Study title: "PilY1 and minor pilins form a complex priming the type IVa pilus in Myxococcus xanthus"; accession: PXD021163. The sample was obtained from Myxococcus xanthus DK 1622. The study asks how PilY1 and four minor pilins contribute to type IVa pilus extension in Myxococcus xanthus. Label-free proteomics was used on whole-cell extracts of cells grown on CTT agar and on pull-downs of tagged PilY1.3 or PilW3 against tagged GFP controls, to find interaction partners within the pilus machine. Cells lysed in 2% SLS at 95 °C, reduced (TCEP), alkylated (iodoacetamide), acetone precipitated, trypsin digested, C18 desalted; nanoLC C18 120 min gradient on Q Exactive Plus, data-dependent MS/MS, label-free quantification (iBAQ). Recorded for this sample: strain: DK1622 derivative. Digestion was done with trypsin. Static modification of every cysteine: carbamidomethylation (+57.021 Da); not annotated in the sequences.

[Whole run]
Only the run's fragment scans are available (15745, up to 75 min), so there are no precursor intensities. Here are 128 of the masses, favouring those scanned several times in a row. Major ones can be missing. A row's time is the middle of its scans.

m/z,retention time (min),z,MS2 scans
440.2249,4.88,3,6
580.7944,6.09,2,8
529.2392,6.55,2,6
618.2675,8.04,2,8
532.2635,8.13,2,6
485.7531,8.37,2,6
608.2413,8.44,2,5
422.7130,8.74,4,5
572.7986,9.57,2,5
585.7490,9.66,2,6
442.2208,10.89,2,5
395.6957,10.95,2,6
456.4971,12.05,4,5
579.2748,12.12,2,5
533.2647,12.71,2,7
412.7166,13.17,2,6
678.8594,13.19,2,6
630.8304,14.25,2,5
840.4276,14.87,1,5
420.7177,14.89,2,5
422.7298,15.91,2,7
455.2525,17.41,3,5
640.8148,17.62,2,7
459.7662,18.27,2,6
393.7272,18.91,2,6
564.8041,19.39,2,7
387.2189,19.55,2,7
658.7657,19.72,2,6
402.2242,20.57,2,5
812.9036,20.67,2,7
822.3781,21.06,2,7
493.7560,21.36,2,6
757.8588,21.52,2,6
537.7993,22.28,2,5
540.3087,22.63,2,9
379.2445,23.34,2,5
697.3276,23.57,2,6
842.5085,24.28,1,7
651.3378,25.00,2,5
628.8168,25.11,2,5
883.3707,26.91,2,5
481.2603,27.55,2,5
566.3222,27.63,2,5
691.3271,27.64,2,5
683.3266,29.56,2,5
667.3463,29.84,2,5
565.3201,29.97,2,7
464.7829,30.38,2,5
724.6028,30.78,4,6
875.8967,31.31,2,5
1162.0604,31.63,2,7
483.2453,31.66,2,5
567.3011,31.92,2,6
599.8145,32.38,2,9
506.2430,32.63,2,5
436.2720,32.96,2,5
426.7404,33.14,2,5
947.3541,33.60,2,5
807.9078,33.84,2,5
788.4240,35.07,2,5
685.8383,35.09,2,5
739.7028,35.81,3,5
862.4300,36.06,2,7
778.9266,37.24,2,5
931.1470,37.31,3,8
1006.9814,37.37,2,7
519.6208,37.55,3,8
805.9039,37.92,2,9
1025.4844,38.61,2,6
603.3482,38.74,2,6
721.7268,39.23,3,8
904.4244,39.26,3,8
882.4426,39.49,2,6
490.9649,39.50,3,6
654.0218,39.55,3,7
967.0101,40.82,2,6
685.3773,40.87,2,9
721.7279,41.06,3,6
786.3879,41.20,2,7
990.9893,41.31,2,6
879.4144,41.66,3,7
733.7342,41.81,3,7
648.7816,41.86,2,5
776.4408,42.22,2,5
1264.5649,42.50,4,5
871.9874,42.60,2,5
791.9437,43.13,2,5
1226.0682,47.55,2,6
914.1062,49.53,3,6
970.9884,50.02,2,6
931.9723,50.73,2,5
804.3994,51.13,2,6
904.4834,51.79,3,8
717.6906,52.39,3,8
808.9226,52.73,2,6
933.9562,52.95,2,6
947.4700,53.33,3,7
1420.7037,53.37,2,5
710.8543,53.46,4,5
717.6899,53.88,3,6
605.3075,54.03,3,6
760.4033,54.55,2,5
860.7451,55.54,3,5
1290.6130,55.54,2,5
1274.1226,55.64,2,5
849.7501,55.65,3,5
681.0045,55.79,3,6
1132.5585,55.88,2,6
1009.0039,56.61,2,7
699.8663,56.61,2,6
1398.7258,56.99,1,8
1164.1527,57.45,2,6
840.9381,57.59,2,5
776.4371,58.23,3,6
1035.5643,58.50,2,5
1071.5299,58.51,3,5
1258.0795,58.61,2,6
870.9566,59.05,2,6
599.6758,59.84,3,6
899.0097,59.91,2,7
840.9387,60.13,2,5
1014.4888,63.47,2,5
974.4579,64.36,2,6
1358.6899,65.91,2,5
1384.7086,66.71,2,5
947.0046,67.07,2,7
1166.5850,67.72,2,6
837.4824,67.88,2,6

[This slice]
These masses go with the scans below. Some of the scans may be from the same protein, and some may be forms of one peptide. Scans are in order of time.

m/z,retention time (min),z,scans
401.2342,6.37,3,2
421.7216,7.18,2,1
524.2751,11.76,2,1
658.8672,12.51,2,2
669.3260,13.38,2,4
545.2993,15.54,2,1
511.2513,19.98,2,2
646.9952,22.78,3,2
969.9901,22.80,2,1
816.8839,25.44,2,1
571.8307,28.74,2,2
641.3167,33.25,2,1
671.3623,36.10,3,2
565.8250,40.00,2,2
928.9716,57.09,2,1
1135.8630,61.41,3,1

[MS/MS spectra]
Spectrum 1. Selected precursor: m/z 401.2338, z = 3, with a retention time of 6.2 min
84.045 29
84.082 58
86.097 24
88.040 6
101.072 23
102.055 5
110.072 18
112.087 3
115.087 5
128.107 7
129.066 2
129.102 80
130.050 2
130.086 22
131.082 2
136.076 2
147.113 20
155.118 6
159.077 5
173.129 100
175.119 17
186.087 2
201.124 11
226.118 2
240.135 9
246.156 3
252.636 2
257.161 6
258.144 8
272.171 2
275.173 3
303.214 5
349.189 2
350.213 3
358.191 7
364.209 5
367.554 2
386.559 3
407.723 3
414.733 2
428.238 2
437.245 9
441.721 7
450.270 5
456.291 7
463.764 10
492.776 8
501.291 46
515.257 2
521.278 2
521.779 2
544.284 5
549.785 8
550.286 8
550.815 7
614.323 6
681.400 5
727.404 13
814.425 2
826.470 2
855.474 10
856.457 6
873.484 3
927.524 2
Suggested sequence: TVKDRDVLQK
Conf.: firm
Alternative assignments: none
Protein: Large ribosomal subunit protein bL17 (rplQ, Q1D747)
Fragment ions: [(147.113, "y1 +K"), (275.173, "y2 +Q"), (873.484, "y7"), (437.245, "y7(2+)"), (501.291, "y8(2+) +K"), (550.815, "y9(2+) +V"), (367.554, "y9(3+)"), (201.124, "b2 +TV"), (358.191, "b6(2+)"), (407.723, "b7(2+) +V"), (927.524, "b8 +L"), (129.102, "y1-H2O"), (130.086, "y1-NH3"), (257.161, "y2-H2O"), (258.144, "y2-NH3"), (855.474, "y7-H2O"), (856.457, "y7-NH3"), (428.238, "y7-H2O(2+)"), (492.776, "y8-NH3(2+)"), (349.189, "b6-H2O(2+)"), (173.129, "a2"), (515.257, "internal-KDRD"), (84.045, "imm(Q-NH3)"), (84.082, "imm(K-NH3)"), (86.097, "imm(L/I)"), (88.040, "imm(D)"), (101.072, "imm(Q)"), (112.087, "imm(R-NH3)")]

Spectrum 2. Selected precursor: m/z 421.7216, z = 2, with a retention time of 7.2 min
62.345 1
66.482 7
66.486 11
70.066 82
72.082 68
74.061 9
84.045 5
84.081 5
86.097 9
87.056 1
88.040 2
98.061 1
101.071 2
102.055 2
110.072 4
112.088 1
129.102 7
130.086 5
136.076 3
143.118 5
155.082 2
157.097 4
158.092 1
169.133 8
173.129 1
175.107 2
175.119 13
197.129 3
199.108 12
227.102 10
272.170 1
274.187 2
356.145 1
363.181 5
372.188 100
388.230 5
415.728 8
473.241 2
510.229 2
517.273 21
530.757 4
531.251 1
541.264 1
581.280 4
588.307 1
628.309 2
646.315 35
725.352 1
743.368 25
Suggested sequence: VPEENVR
Conf.: firm
Alternative assignments: none
Protein: Lipoprotein (MXAN_7113, Q1CWJ7)
Fragment ions: [(175.119, "y1 +R"), (274.187, "y2 +V"), (388.230, "y3 +N"), (517.273, "y4 +E"), (646.315, "y5 +E"), (743.368, "y6 +P"), (372.188, "y6(2+)"), (197.129, "b2 +VP"), (158.092, "y1-NH3"), (628.309, "y5-H2O"), (725.352, "y6-H2O"), (363.181, "y6-H2O(2+)"), (169.133, "a2"), (199.108, "internal-PE-CO"), (227.102, "internal-PE"), (356.145, "internal-PEE"), (70.066, "imm(P)"), (72.082, "imm(V)"), (84.045, "imm(E-H2O)"), (87.056, "imm(N)"), (102.055, "imm(E)"), (112.088, "imm(R-NH3)")]

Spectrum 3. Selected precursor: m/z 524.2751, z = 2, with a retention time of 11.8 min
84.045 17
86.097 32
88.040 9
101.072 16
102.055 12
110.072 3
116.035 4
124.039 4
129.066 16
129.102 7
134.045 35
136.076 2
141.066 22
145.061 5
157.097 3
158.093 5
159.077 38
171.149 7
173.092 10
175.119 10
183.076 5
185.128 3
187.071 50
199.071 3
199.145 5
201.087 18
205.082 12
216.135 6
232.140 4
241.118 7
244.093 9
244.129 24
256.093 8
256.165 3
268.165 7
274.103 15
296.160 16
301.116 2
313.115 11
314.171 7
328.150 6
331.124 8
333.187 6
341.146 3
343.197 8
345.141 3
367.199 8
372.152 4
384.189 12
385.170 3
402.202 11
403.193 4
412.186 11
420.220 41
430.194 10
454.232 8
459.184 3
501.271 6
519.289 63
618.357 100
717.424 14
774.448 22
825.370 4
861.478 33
Suggested sequence: GESGVVVSTGR
Conf.: firm
Alternative assignments: none
Protein: Type 1 encapsulin shell protein EncA (encA, Q1D6H4)
Fragment ions: [(175.119, "y1 +R"), (232.140, "y2 +G"), (333.187, "y3 +T"), (420.220, "y4 +S"), (519.289, "y5 +V"), (618.357, "y6 +V"), (717.424, "y7 +V"), (774.448, "y8 +G"), (861.478, "y9 +S"), (187.071, "b2 +GE"), (274.103, "b3 +S"), (331.124, "b4 +G"), (430.194, "b5 +V"), (158.093, "y1-NH3"), (403.193, "y4-NH3"), (256.093, "b3-H2O"), (313.115, "b4-H2O"), (412.186, "b5-H2O"), (159.077, "a2"), (129.102, "internal-GV-CO"), (145.061, "internal-SG"), (157.097, "internal-GV"), (171.149, "internal-VV-CO"), (199.145, "internal-VV"), (244.129, "internal-SGV"), (256.165, "internal-GVV"), (343.197, "internal-SGVV"), (84.045, "imm(E-H2O)"), (102.055, "imm(E)")]

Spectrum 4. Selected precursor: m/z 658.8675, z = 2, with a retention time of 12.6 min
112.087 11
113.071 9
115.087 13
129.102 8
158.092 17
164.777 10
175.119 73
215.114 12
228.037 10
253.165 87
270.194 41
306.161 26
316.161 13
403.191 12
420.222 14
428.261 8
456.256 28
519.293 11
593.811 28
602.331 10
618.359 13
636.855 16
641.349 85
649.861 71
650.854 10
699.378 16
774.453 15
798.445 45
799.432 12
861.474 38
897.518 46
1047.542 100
Against scan 3, this peptide measures about 269.18 Da heavier. Recurring here: that scan's y1, y4, y5, y6, y8 and y9. Shifted by that mass: that scan's b2 to 456.256 (b4 here), b5 to 699.378 (b7 here).
Suggested sequence: LRGESGVVVSTGR
Conf.: firm
Alternative assignments: none
Protein: Type 1 encapsulin shell protein EncA (encA, Q1D6H4)
Fragment ions: [(175.119, "y1 +R"), (420.222, "y4 +STG"), (519.293, "y5 +V"), (618.359, "y6 +V"), (774.453, "y8 +GV"), (861.474, "y9 +S"), (1047.542, "y11 +GE"), (602.331, "y12(2+) +R"), (270.194, "b2 +LR"), (456.256, "b4 +GE"), (699.378, "b7 +SGV"), (798.445, "b8 +V"), (897.518, "b9 +V"), (158.092, "y1-NH3"), (215.114, "y2-NH3"), (316.161, "y3-NH3"), (403.191, "y4-NH3"), (593.811, "y12-NH3(2+)"), (253.165, "b2-NH3"), (428.261, "a4"), (649.861, "precursor-H2O(2+)"), (112.087, "imm(R-NH3)")]

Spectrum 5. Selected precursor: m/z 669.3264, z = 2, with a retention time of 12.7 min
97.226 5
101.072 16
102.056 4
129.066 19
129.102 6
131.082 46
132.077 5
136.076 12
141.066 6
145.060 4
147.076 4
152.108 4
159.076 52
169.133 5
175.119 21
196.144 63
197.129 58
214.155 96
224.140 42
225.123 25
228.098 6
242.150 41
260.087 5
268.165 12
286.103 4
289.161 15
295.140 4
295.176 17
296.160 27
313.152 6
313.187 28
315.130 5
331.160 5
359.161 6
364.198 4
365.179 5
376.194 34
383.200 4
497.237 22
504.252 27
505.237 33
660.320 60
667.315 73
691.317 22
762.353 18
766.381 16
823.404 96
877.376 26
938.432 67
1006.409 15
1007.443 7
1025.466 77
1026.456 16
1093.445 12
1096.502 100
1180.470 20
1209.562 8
Suggested sequence: QLASDGVYQSNR
Conf.: firm
Alternative assignments: none
Protein: Type 1 encapsulin shell protein EncA (encA, Q1D6H4)
Fragment ions: [(175.119, "y1 +R"), (289.161, "y2 +N"), (376.194, "y3 +S"), (504.252, "y4 +Q"), (667.315, "y5 +Y"), (766.381, "y6 +V"), (823.404, "y7 +G"), (938.432, "y8 +D"), (1025.466, "y9 +S"), (1096.502, "y10 +A"), (242.150, "b2 +QL"), (313.187, "b3 +A"), (224.140, "b2-H2O"), (225.123, "b2-NH3"), (295.176, "b3-H2O"), (296.160, "b3-NH3"), (497.237, "b5-H2O"), (101.072, "a1"), (214.155, "a2"), (660.320, "precursor-H2O(2+)"), (131.082, "internal-AS-CO"), (141.066, "internal-AS-H2O"), (159.076, "internal-AS"), (260.087, "internal-SDG"), (136.076, "imm(Y)")]

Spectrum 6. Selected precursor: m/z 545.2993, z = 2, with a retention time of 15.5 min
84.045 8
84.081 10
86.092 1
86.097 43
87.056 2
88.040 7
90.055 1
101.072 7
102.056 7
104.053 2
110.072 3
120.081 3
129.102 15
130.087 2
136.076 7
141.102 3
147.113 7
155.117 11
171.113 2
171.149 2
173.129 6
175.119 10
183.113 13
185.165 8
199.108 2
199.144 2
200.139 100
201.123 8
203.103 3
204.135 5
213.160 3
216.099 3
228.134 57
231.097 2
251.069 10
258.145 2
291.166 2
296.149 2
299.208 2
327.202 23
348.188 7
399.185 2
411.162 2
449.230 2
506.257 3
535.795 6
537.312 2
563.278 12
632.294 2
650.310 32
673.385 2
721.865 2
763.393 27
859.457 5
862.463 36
Suggested sequence: NIVISGGTGSGK
Conf.: firm
Alternative assignments: none
Protein: Type II/IV secretion system protein (MXAN_3107, Q1D7R3)
Fragment ions: [(147.113, "y1 +K"), (204.135, "y2 +G"), (291.166, "y3 +S"), (348.188, "y4 +G"), (449.230, "y5 +T"), (506.257, "y6 +G"), (563.278, "y7 +G"), (650.310, "y8 +S"), (763.393, "y9 +I"), (862.463, "y10 +V"), (228.134, "b2 +NI"), (327.202, "b3 +V"), (129.102, "y1-H2O"), (130.087, "y1-NH3"), (632.294, "y8-H2O"), (87.056, "a1"), (200.139, "a2"), (299.208, "a3"), (173.129, "internal-IS-CO"), (183.113, "internal-IS-H2O"), (185.165, "internal-IV-CO"), (201.123, "internal-IS"), (213.160, "internal-IV"), (216.099, "internal-GGT"), (258.145, "internal-ISG"), (84.081, "imm(K-NH3)"), (86.097, "imm(L/I)")]

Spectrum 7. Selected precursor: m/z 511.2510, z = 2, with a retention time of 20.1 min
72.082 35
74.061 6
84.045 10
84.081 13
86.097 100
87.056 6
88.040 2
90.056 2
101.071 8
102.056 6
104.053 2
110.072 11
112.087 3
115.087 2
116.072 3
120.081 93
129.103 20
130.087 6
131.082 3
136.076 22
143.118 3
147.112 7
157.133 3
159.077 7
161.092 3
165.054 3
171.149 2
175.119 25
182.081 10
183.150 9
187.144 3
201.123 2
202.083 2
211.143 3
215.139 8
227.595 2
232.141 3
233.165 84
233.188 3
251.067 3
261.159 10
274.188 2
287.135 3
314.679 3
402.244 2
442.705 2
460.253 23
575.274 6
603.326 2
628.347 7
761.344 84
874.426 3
Suggested sequence: FIGEDGVER
Conf.: firm
Alternative assignments: none
Protein: Lipoprotein (MXAN_7113, Q1CWJ7)
Fragment ions: [(175.119, "y1 +R"), (460.253, "y4 +GVE"), (575.274, "y5 +D"), (761.344, "y7 +GE"), (874.426, "y8 +I"), (261.159, "b2 +FI"), (287.135, "y2-NH3"), (233.165, "a2"), (72.082, "imm(V)"), (84.045, "imm(E-H2O)"), (86.097, "imm(L/I)"), (88.040, "imm(D)"), (102.056, "imm(E)"), (112.087, "imm(R-NH3)"), (120.081, "imm(F)")]

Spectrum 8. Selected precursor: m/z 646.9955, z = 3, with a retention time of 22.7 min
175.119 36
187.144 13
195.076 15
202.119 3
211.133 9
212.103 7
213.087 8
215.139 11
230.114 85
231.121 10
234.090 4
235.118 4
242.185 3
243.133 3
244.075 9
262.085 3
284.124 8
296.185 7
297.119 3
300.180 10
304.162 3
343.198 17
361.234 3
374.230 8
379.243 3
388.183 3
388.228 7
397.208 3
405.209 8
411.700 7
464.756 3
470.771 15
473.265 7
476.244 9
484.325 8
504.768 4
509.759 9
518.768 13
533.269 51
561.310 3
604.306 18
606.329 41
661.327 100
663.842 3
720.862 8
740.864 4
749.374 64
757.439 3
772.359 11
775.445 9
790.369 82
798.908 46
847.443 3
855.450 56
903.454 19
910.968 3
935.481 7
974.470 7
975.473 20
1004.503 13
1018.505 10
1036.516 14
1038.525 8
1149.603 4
Suggested sequence: IKHPDAICTLEGAGATER
Conf.: firm
Alternative assignments: none
Protein: Type 1 encapsulin shell protein EncA (encA, Q1D6H4)
Fragment ions: [(175.119, "y1 +R"), (304.162, "y2 +E"), (405.209, "y3 +T"), (476.244, "y4 +A"), (533.269, "y5 +G"), (604.306, "y6 +A"), (661.327, "y7 +G"), (790.369, "y8 +E"), (903.454, "y9 +L"), (1004.503, "y10 +T"), (242.185, "b2 +IK"), (379.243, "b3 +H"), (775.445, "b7"), (388.228, "b7(2+)"), (935.481, "b8 +C"), (1036.516, "b9 +T"), (518.768, "b9(2+)"), (1149.603, "b10 +L"), (388.183, "y3-NH3"), (230.114, "y4-NH3(2+)"), (772.359, "y8-H2O"), (361.234, "b3-H2O"), (757.439, "b7-H2O"), (1018.505, "b9-H2O"), (509.759, "b9-H2O(2+)"), (187.144, "internal-TL-CO"), (213.087, "internal-PD"), (215.139, "internal-TL"), (234.090, "internal-CT-CO"), (235.118, "internal-HP"), (243.133, "internal-LE"), (244.075, "internal-CT-H2O"), (262.085, "internal-CT"), (284.124, "internal-PDA"), (397.208, "internal-PDAI")]

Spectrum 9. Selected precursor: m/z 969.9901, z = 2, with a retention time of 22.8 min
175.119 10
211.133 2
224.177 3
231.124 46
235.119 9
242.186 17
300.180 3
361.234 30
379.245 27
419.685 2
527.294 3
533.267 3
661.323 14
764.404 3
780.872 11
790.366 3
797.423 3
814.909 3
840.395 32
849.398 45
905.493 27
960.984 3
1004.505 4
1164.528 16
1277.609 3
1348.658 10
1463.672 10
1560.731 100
Same neutral mass as scan 8, at another charge and at about the same time. Recurring here: scan 8's b2, b3, y1, y5, y7, y8 and y10.
Suggested sequence: IKHPDAICTLEGAGATER
Conf.: firm
Alternative assignments: none
Protein: Type 1 encapsulin shell protein EncA (encA, Q1D6H4)
Fragment ions: [(175.119, "y1 +R"), (533.267, "y5"), (661.323, "y7 +GA"), (790.366, "y8 +E"), (1004.505, "y10 +TL"), (1164.528, "y11 +C"), (1277.609, "y12 +I"), (1348.658, "y13 +A"), (1463.672, "y14 +D"), (1560.731, "y15 +P"), (780.872, "y15(2+)"), (849.398, "y16(2+) +H"), (242.186, "b2 +IK"), (379.245, "b3 +H"), (840.395, "y16-H2O(2+)"), (224.177, "b2-H2O"), (361.234, "b3-H2O"), (960.984, "precursor-H2O(2+)"), (235.119, "internal-HP")]

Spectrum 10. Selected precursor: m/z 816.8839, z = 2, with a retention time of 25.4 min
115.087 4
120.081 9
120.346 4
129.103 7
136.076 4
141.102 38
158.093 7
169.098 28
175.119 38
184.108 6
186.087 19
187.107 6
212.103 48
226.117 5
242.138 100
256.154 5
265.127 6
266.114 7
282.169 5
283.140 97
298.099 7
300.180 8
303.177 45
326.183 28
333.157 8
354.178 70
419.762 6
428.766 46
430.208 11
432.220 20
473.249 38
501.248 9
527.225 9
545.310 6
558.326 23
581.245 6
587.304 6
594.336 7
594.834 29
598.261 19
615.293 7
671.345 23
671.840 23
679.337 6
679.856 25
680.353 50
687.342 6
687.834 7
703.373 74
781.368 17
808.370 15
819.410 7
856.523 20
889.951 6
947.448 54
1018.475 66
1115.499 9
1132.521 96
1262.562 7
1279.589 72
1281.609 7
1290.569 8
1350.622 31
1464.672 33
Suggested sequence: APNAFNAEDGTLEQR
Conf.: firm
Alternative assignments: none
Protein: Lipoprotein (MXAN_7113, Q1CWJ7)
Fragment ions: [(175.119, "y1 +R"), (303.177, "y2 +Q"), (432.220, "y3 +E"), (545.310, "y4 +L"), (703.373, "y6 +GT"), (947.448, "y8 +ED"), (1018.475, "y9 +A"), (1132.521, "y10 +N"), (1279.589, "y11 +F"), (1350.622, "y12 +A"), (1464.672, "y13 +N"), (781.368, "y14(2+) +P"), (169.098, "b2 +AP"), (283.140, "b3 +N"), (354.178, "b4 +A"), (501.248, "b5 +F"), (615.293, "b6 +N"), (158.093, "y1-NH3"), (1115.499, "y10-NH3"), (1262.562, "y11-NH3"), (265.127, "b3-H2O"), (266.114, "b3-NH3"), (598.261, "b6-NH3"), (141.102, "a2"), (326.183, "a4"), (473.249, "a5"), (808.370, "precursor-NH3(2+)"), (184.108, "internal-PN-CO"), (186.087, "internal-NA"), (212.103, "internal-PN"), (333.157, "internal-NAF"), (430.208, "internal-PNAF"), (120.081, "imm(F)")]

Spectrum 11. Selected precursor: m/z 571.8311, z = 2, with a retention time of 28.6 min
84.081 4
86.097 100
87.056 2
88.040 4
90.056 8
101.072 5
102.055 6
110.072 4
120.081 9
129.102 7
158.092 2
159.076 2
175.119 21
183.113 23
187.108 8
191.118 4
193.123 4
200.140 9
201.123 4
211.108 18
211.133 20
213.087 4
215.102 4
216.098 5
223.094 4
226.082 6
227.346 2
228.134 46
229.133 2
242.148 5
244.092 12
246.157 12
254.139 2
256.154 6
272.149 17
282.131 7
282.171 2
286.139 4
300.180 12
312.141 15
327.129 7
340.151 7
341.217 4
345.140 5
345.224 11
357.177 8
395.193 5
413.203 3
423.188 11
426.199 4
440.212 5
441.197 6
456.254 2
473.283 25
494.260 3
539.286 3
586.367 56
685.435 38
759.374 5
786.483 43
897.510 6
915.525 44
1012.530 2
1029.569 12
Suggested sequence: LNETVIQVAR
Conf.: firm
Alternative assignments: none
Protein: Type 1 encapsulin shell protein EncA (encA, Q1D6H4)
Fragment ions: [(175.119, "y1 +R"), (246.157, "y2 +A"), (345.224, "y3 +V"), (473.283, "y4 +Q"), (586.367, "y5 +I"), (685.435, "y6 +V"), (786.483, "y7 +T"), (915.525, "y8 +E"), (1029.569, "y9 +N"), (228.134, "b2 +LN"), (357.177, "b3 +E"), (897.510, "b8"), (158.092, "y1-NH3"), (456.254, "y4-NH3"), (211.108, "b2-NH3"), (340.151, "b3-NH3"), (440.212, "b4-H2O"), (441.197, "b4-NH3"), (539.286, "b5-H2O"), (200.140, "a2"), (183.113, "internal-TV-H2O"), (201.123, "internal-TV"), (216.098, "internal-NE-CO"), (226.082, "internal-NE-H2O"), (242.148, "internal-IQ"), (244.092, "internal-NE"), (327.129, "internal-NET-H2O"), (341.217, "internal-VIQ"), (345.140, "internal-NET"), (86.097, "imm(L/I)"), (87.056, "imm(N)"), (101.072, "imm(Q)"), (102.055, "imm(E)")]

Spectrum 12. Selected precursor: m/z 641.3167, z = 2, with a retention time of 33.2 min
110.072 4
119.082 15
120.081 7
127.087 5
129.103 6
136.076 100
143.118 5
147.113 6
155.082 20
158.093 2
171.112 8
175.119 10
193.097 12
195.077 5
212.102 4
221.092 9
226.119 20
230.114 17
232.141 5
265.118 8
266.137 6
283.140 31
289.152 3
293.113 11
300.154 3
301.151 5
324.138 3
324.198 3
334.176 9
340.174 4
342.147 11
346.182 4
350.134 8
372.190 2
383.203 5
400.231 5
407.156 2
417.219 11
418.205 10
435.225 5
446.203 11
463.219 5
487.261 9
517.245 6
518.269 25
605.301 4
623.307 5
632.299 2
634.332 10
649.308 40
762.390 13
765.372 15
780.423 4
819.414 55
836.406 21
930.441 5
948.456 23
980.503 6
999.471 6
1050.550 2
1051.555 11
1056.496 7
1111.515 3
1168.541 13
Suggested sequence: LGYEGLMTANGR
Conf.: firm
Alternative assignments: none
Protein: Type 1 encapsulin shell protein EncA (encA, Q1D6H4)
Fragment ions: [(175.119, "y1 +R"), (232.141, "y2 +G"), (346.182, "y3 +N"), (417.219, "y4 +A"), (518.269, "y5 +T"), (649.308, "y6 +M"), (762.390, "y7 +L"), (819.414, "y8 +G"), (948.456, "y9 +E"), (1111.515, "y10 +Y"), (1168.541, "y11 +G"), (171.112, "b2 +LG"), (334.176, "b3 +Y"), (463.219, "b4 +E"), (158.093, "y1-NH3"), (930.441, "y9-H2O"), (143.118, "a2"), (435.225, "a4"), (193.097, "internal-GY-CO"), (221.092, "internal-GY"), (265.118, "internal-YE-CO"), (293.113, "internal-YE"), (300.154, "internal-EGL"), (350.134, "internal-GYE"), (407.156, "internal-GYEG"), (136.076, "imm(Y)")]

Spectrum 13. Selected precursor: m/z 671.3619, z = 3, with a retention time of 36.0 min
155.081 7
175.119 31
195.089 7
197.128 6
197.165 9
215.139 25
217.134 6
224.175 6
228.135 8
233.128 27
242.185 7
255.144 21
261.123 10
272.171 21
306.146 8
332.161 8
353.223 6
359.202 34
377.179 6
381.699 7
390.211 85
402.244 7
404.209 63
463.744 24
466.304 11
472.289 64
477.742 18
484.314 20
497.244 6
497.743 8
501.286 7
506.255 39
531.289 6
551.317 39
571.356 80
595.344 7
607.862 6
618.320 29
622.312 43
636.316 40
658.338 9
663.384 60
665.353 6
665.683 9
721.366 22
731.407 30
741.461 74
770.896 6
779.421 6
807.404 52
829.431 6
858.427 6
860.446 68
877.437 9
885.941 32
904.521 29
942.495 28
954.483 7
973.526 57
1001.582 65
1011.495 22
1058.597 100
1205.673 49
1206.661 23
Suggested sequence: KLNEQGHFGPYAVVLSPR
Conf.: firm
Alternative assignments: none
Protein: Type 1 encapsulin shell protein EncA (encA, Q1D6H4)
Fragment ions: [(175.119, "y1 +R"), (272.171, "y2 +P"), (359.202, "y3 +S"), (472.289, "y4 +L"), (571.356, "y5 +V"), (741.461, "y7 +AV"), (904.521, "y8 +Y"), (1001.582, "y9 +P"), (501.286, "y9(2+)"), (1058.597, "y10 +G"), (1205.673, "y11 +F"), (885.941, "y16(2+)"), (942.495, "y17(2+) +L"), (242.185, "b2 +KL"), (807.404, "b7"), (404.209, "b7(2+)"), (954.483, "b8 +F"), (477.742, "b8(2+)"), (1011.495, "b9 +G"), (506.255, "b9(2+)"), (636.316, "b11(2+) +PY"), (721.366, "b13(2+) +AV"), (770.896, "b14(2+) +V"), (255.144, "y2-NH3"), (228.135, "y4-NH3(2+)"), (877.437, "y16-NH3(2+)"), (224.175, "b2-H2O"), (497.244, "b9-H2O(2+)"), (497.743, "b9-NH3(2+)"), (779.421, "a7"), (665.353, "precursor-H2O(3+)"), (665.683, "precursor-NH3(3+)"), (155.081, "internal-GP"), (195.089, "internal-GH"), (233.128, "internal-PY-CO"), (261.123, "internal-PY"), (332.161, "internal-PYA")]

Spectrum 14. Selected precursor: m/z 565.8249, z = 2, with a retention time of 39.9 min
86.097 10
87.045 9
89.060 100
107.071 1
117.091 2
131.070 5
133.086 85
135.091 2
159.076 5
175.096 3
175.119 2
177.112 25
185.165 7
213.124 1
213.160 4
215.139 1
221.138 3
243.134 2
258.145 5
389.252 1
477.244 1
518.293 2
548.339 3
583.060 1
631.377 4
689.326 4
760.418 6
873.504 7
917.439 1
Suggested sequence: TGVLEIETIR
Conf.: good
Alternative assignments: none
Protein: Type 1 encapsulin shell protein EncA (encA, Q1D6H4)
Fragment ions: [(175.119, "y1 +R"), (389.252, "y3 +TI"), (518.293, "y4 +E"), (631.377, "y5 +I"), (760.418, "y6 +E"), (873.504, "y7 +L"), (159.076, "b2 +TG"), (258.145, "b3 +V"), (86.097, "imm(L/I)")]

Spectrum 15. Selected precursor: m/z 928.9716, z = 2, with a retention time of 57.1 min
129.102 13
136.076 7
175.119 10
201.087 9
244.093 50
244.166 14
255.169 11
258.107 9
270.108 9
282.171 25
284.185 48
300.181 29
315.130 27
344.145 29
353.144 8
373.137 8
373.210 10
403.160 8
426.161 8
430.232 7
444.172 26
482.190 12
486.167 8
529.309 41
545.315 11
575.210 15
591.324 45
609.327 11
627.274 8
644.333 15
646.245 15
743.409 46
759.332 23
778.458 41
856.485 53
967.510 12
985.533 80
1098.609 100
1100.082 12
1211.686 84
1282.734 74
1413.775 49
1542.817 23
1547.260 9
Suggested sequence: GDAAEMALLELVDRPEK
Conf.: firm
Alternative assignments: none
Protein: Large ribosomal subunit protein bL17 (rplQ, Q1D747)
Fragment ions: [(373.210, "y3 +PEK"), (529.309, "y4 +R"), (644.333, "y5 +D"), (743.409, "y6 +V"), (856.485, "y7 +L"), (985.533, "y8 +E"), (1098.609, "y9 +L"), (1211.686, "y10 +L"), (1282.734, "y11 +A"), (1413.775, "y12 +M"), (1542.817, "y13 +E"), (244.093, "b3 +GDA"), (315.130, "b4 +A"), (444.172, "b5 +E"), (575.210, "b6 +M"), (646.245, "b7 +A"), (759.332, "b8 +L"), (129.102, "y1-H2O"), (967.510, "y8-H2O"), (426.161, "b5-H2O"), (201.087, "internal-AE"), (258.107, "internal-DAA"), (403.160, "internal-AAEM")]

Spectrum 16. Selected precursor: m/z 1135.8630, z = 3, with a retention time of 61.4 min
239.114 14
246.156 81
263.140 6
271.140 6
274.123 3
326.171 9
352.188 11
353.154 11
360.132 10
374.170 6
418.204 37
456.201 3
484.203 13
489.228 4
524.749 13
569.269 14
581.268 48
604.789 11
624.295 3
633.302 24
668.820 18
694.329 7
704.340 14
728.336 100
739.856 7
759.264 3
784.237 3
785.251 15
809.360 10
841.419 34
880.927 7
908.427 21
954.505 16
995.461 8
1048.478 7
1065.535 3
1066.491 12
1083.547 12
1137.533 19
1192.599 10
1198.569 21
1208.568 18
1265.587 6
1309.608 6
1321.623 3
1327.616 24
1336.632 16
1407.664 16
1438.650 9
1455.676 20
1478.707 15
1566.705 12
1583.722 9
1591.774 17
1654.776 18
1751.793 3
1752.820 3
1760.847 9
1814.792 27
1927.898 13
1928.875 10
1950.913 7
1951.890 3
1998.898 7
Suggested sequence: THNMPLDVSAAAGAAALCAQQEDELIFYGDAR
Conf.: firm
Alternative assignments: none
Protein: Type 1 encapsulin shell protein EncA (encA, Q1D6H4)
Fragment ions: [(246.156, "y2 +AR"), (418.204, "y4 +GD"), (581.268, "y5 +Y"), (728.336, "y6 +F"), (841.419, "y7 +I"), (954.505, "y8 +L"), (1083.547, "y9 +E"), (1198.569, "y10 +D"), (1327.616, "y11 +E"), (1455.676, "y12 +Q"), (1583.722, "y13 +Q"), (1654.776, "y14 +A"), (1814.792, "y15 +C"), (1927.898, "y16 +L"), (1998.898, "y17 +A"), (239.114, "b2 +TH"), (353.154, "b3 +N"), (484.203, "b4 +M"), (694.329, "b6 +PL"), (809.360, "b7 +D"), (908.427, "b8 +V"), (995.461, "b9 +S"), (1066.491, "b10 +A"), (1137.533, "b11 +A"), (569.269, "b11(2+)"), (1208.568, "b12 +A"), (604.789, "b12(2+)"), (1265.587, "b13 +G"), (633.302, "b13(2+)"), (1336.632, "b14 +A"), (668.820, "b14(2+)"), (1407.664, "b15 +A"), (704.340, "b15(2+)"), (1478.707, "b16 +A"), (739.856, "b16(2+)"), (1591.774, "b17 +L"), (1751.793, "b18 +C"), (1950.913, "b20 +AQ"), (1065.535, "y9-H2O"), (1309.608, "y11-H2O"), (1438.650, "y12-NH3"), (1566.705, "y13-NH3"), (489.228, "b9-H2O(2+)"), (1048.478, "b10-H2O"), (524.749, "b10-H2O(2+)"), (624.295, "b13-H2O(2+)"), (456.201, "a4"), (271.140, "internal-AAAG"), (274.123, "internal-LC"), (326.171, "internal-PLD"), (360.132, "internal-CAQ")]

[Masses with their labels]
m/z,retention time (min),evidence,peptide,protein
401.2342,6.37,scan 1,TVKDRDVLQK,rplQ
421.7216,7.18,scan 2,VPEENVR,Lipoprotein (Q1CWJ7)
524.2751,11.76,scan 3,GESGVVVSTGR,encA
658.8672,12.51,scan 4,LRGESGVVVSTGR,encA
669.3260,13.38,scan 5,QLASDGVYQSNR,encA
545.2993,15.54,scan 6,NIVISGGTGSGK,Type II/IV secretion system protein (Q1D7R3)
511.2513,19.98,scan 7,FIGEDGVER,Lipoprotein (Q1CWJ7)
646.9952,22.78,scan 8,IKHPDAICTLEGAGATER,encA
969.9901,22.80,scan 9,IKHPDAICTLEGAGATER,encA
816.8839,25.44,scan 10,APNAFNAEDGTLEQR,Lipoprotein (Q1CWJ7)
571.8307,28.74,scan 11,LNETVIQVAR,encA
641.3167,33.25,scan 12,LGYEGLMTANGR,encA
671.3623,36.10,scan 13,KLNEQGHFGPYAVVLSPR,encA
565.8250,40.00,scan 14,TGVLEIETIR,encA
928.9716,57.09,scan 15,GDAAEMALLELVDRPEK,rplQ
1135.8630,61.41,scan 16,THNMPLDVSAAAGAAALCAQQEDELIFYGDAR,encA

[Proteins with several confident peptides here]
- Scans 1 and 15: 2 peptides of Large ribosomal subunit protein bL17 (rplQ, Q1D747). These scans cover residues 69-78 and 105-121 of its 139 residues.
- Scans 2, 7 and 10: 3 peptides of Lipoprotein (MXAN_7113, Q1CWJ7). These scans cover residues 173-179, 221-229 and 301-315 of its 423 residues.
- Scans 3, 4, 5, 8, 9, 11, 12, 13, 14 and 16: 9 peptides of Type 1 encapsulin shell protein EncA (encA, Q1D6H4). These scans cover residues 20-29, 104-147, 171-188, 200-234 and 269-286 of its 287 residues.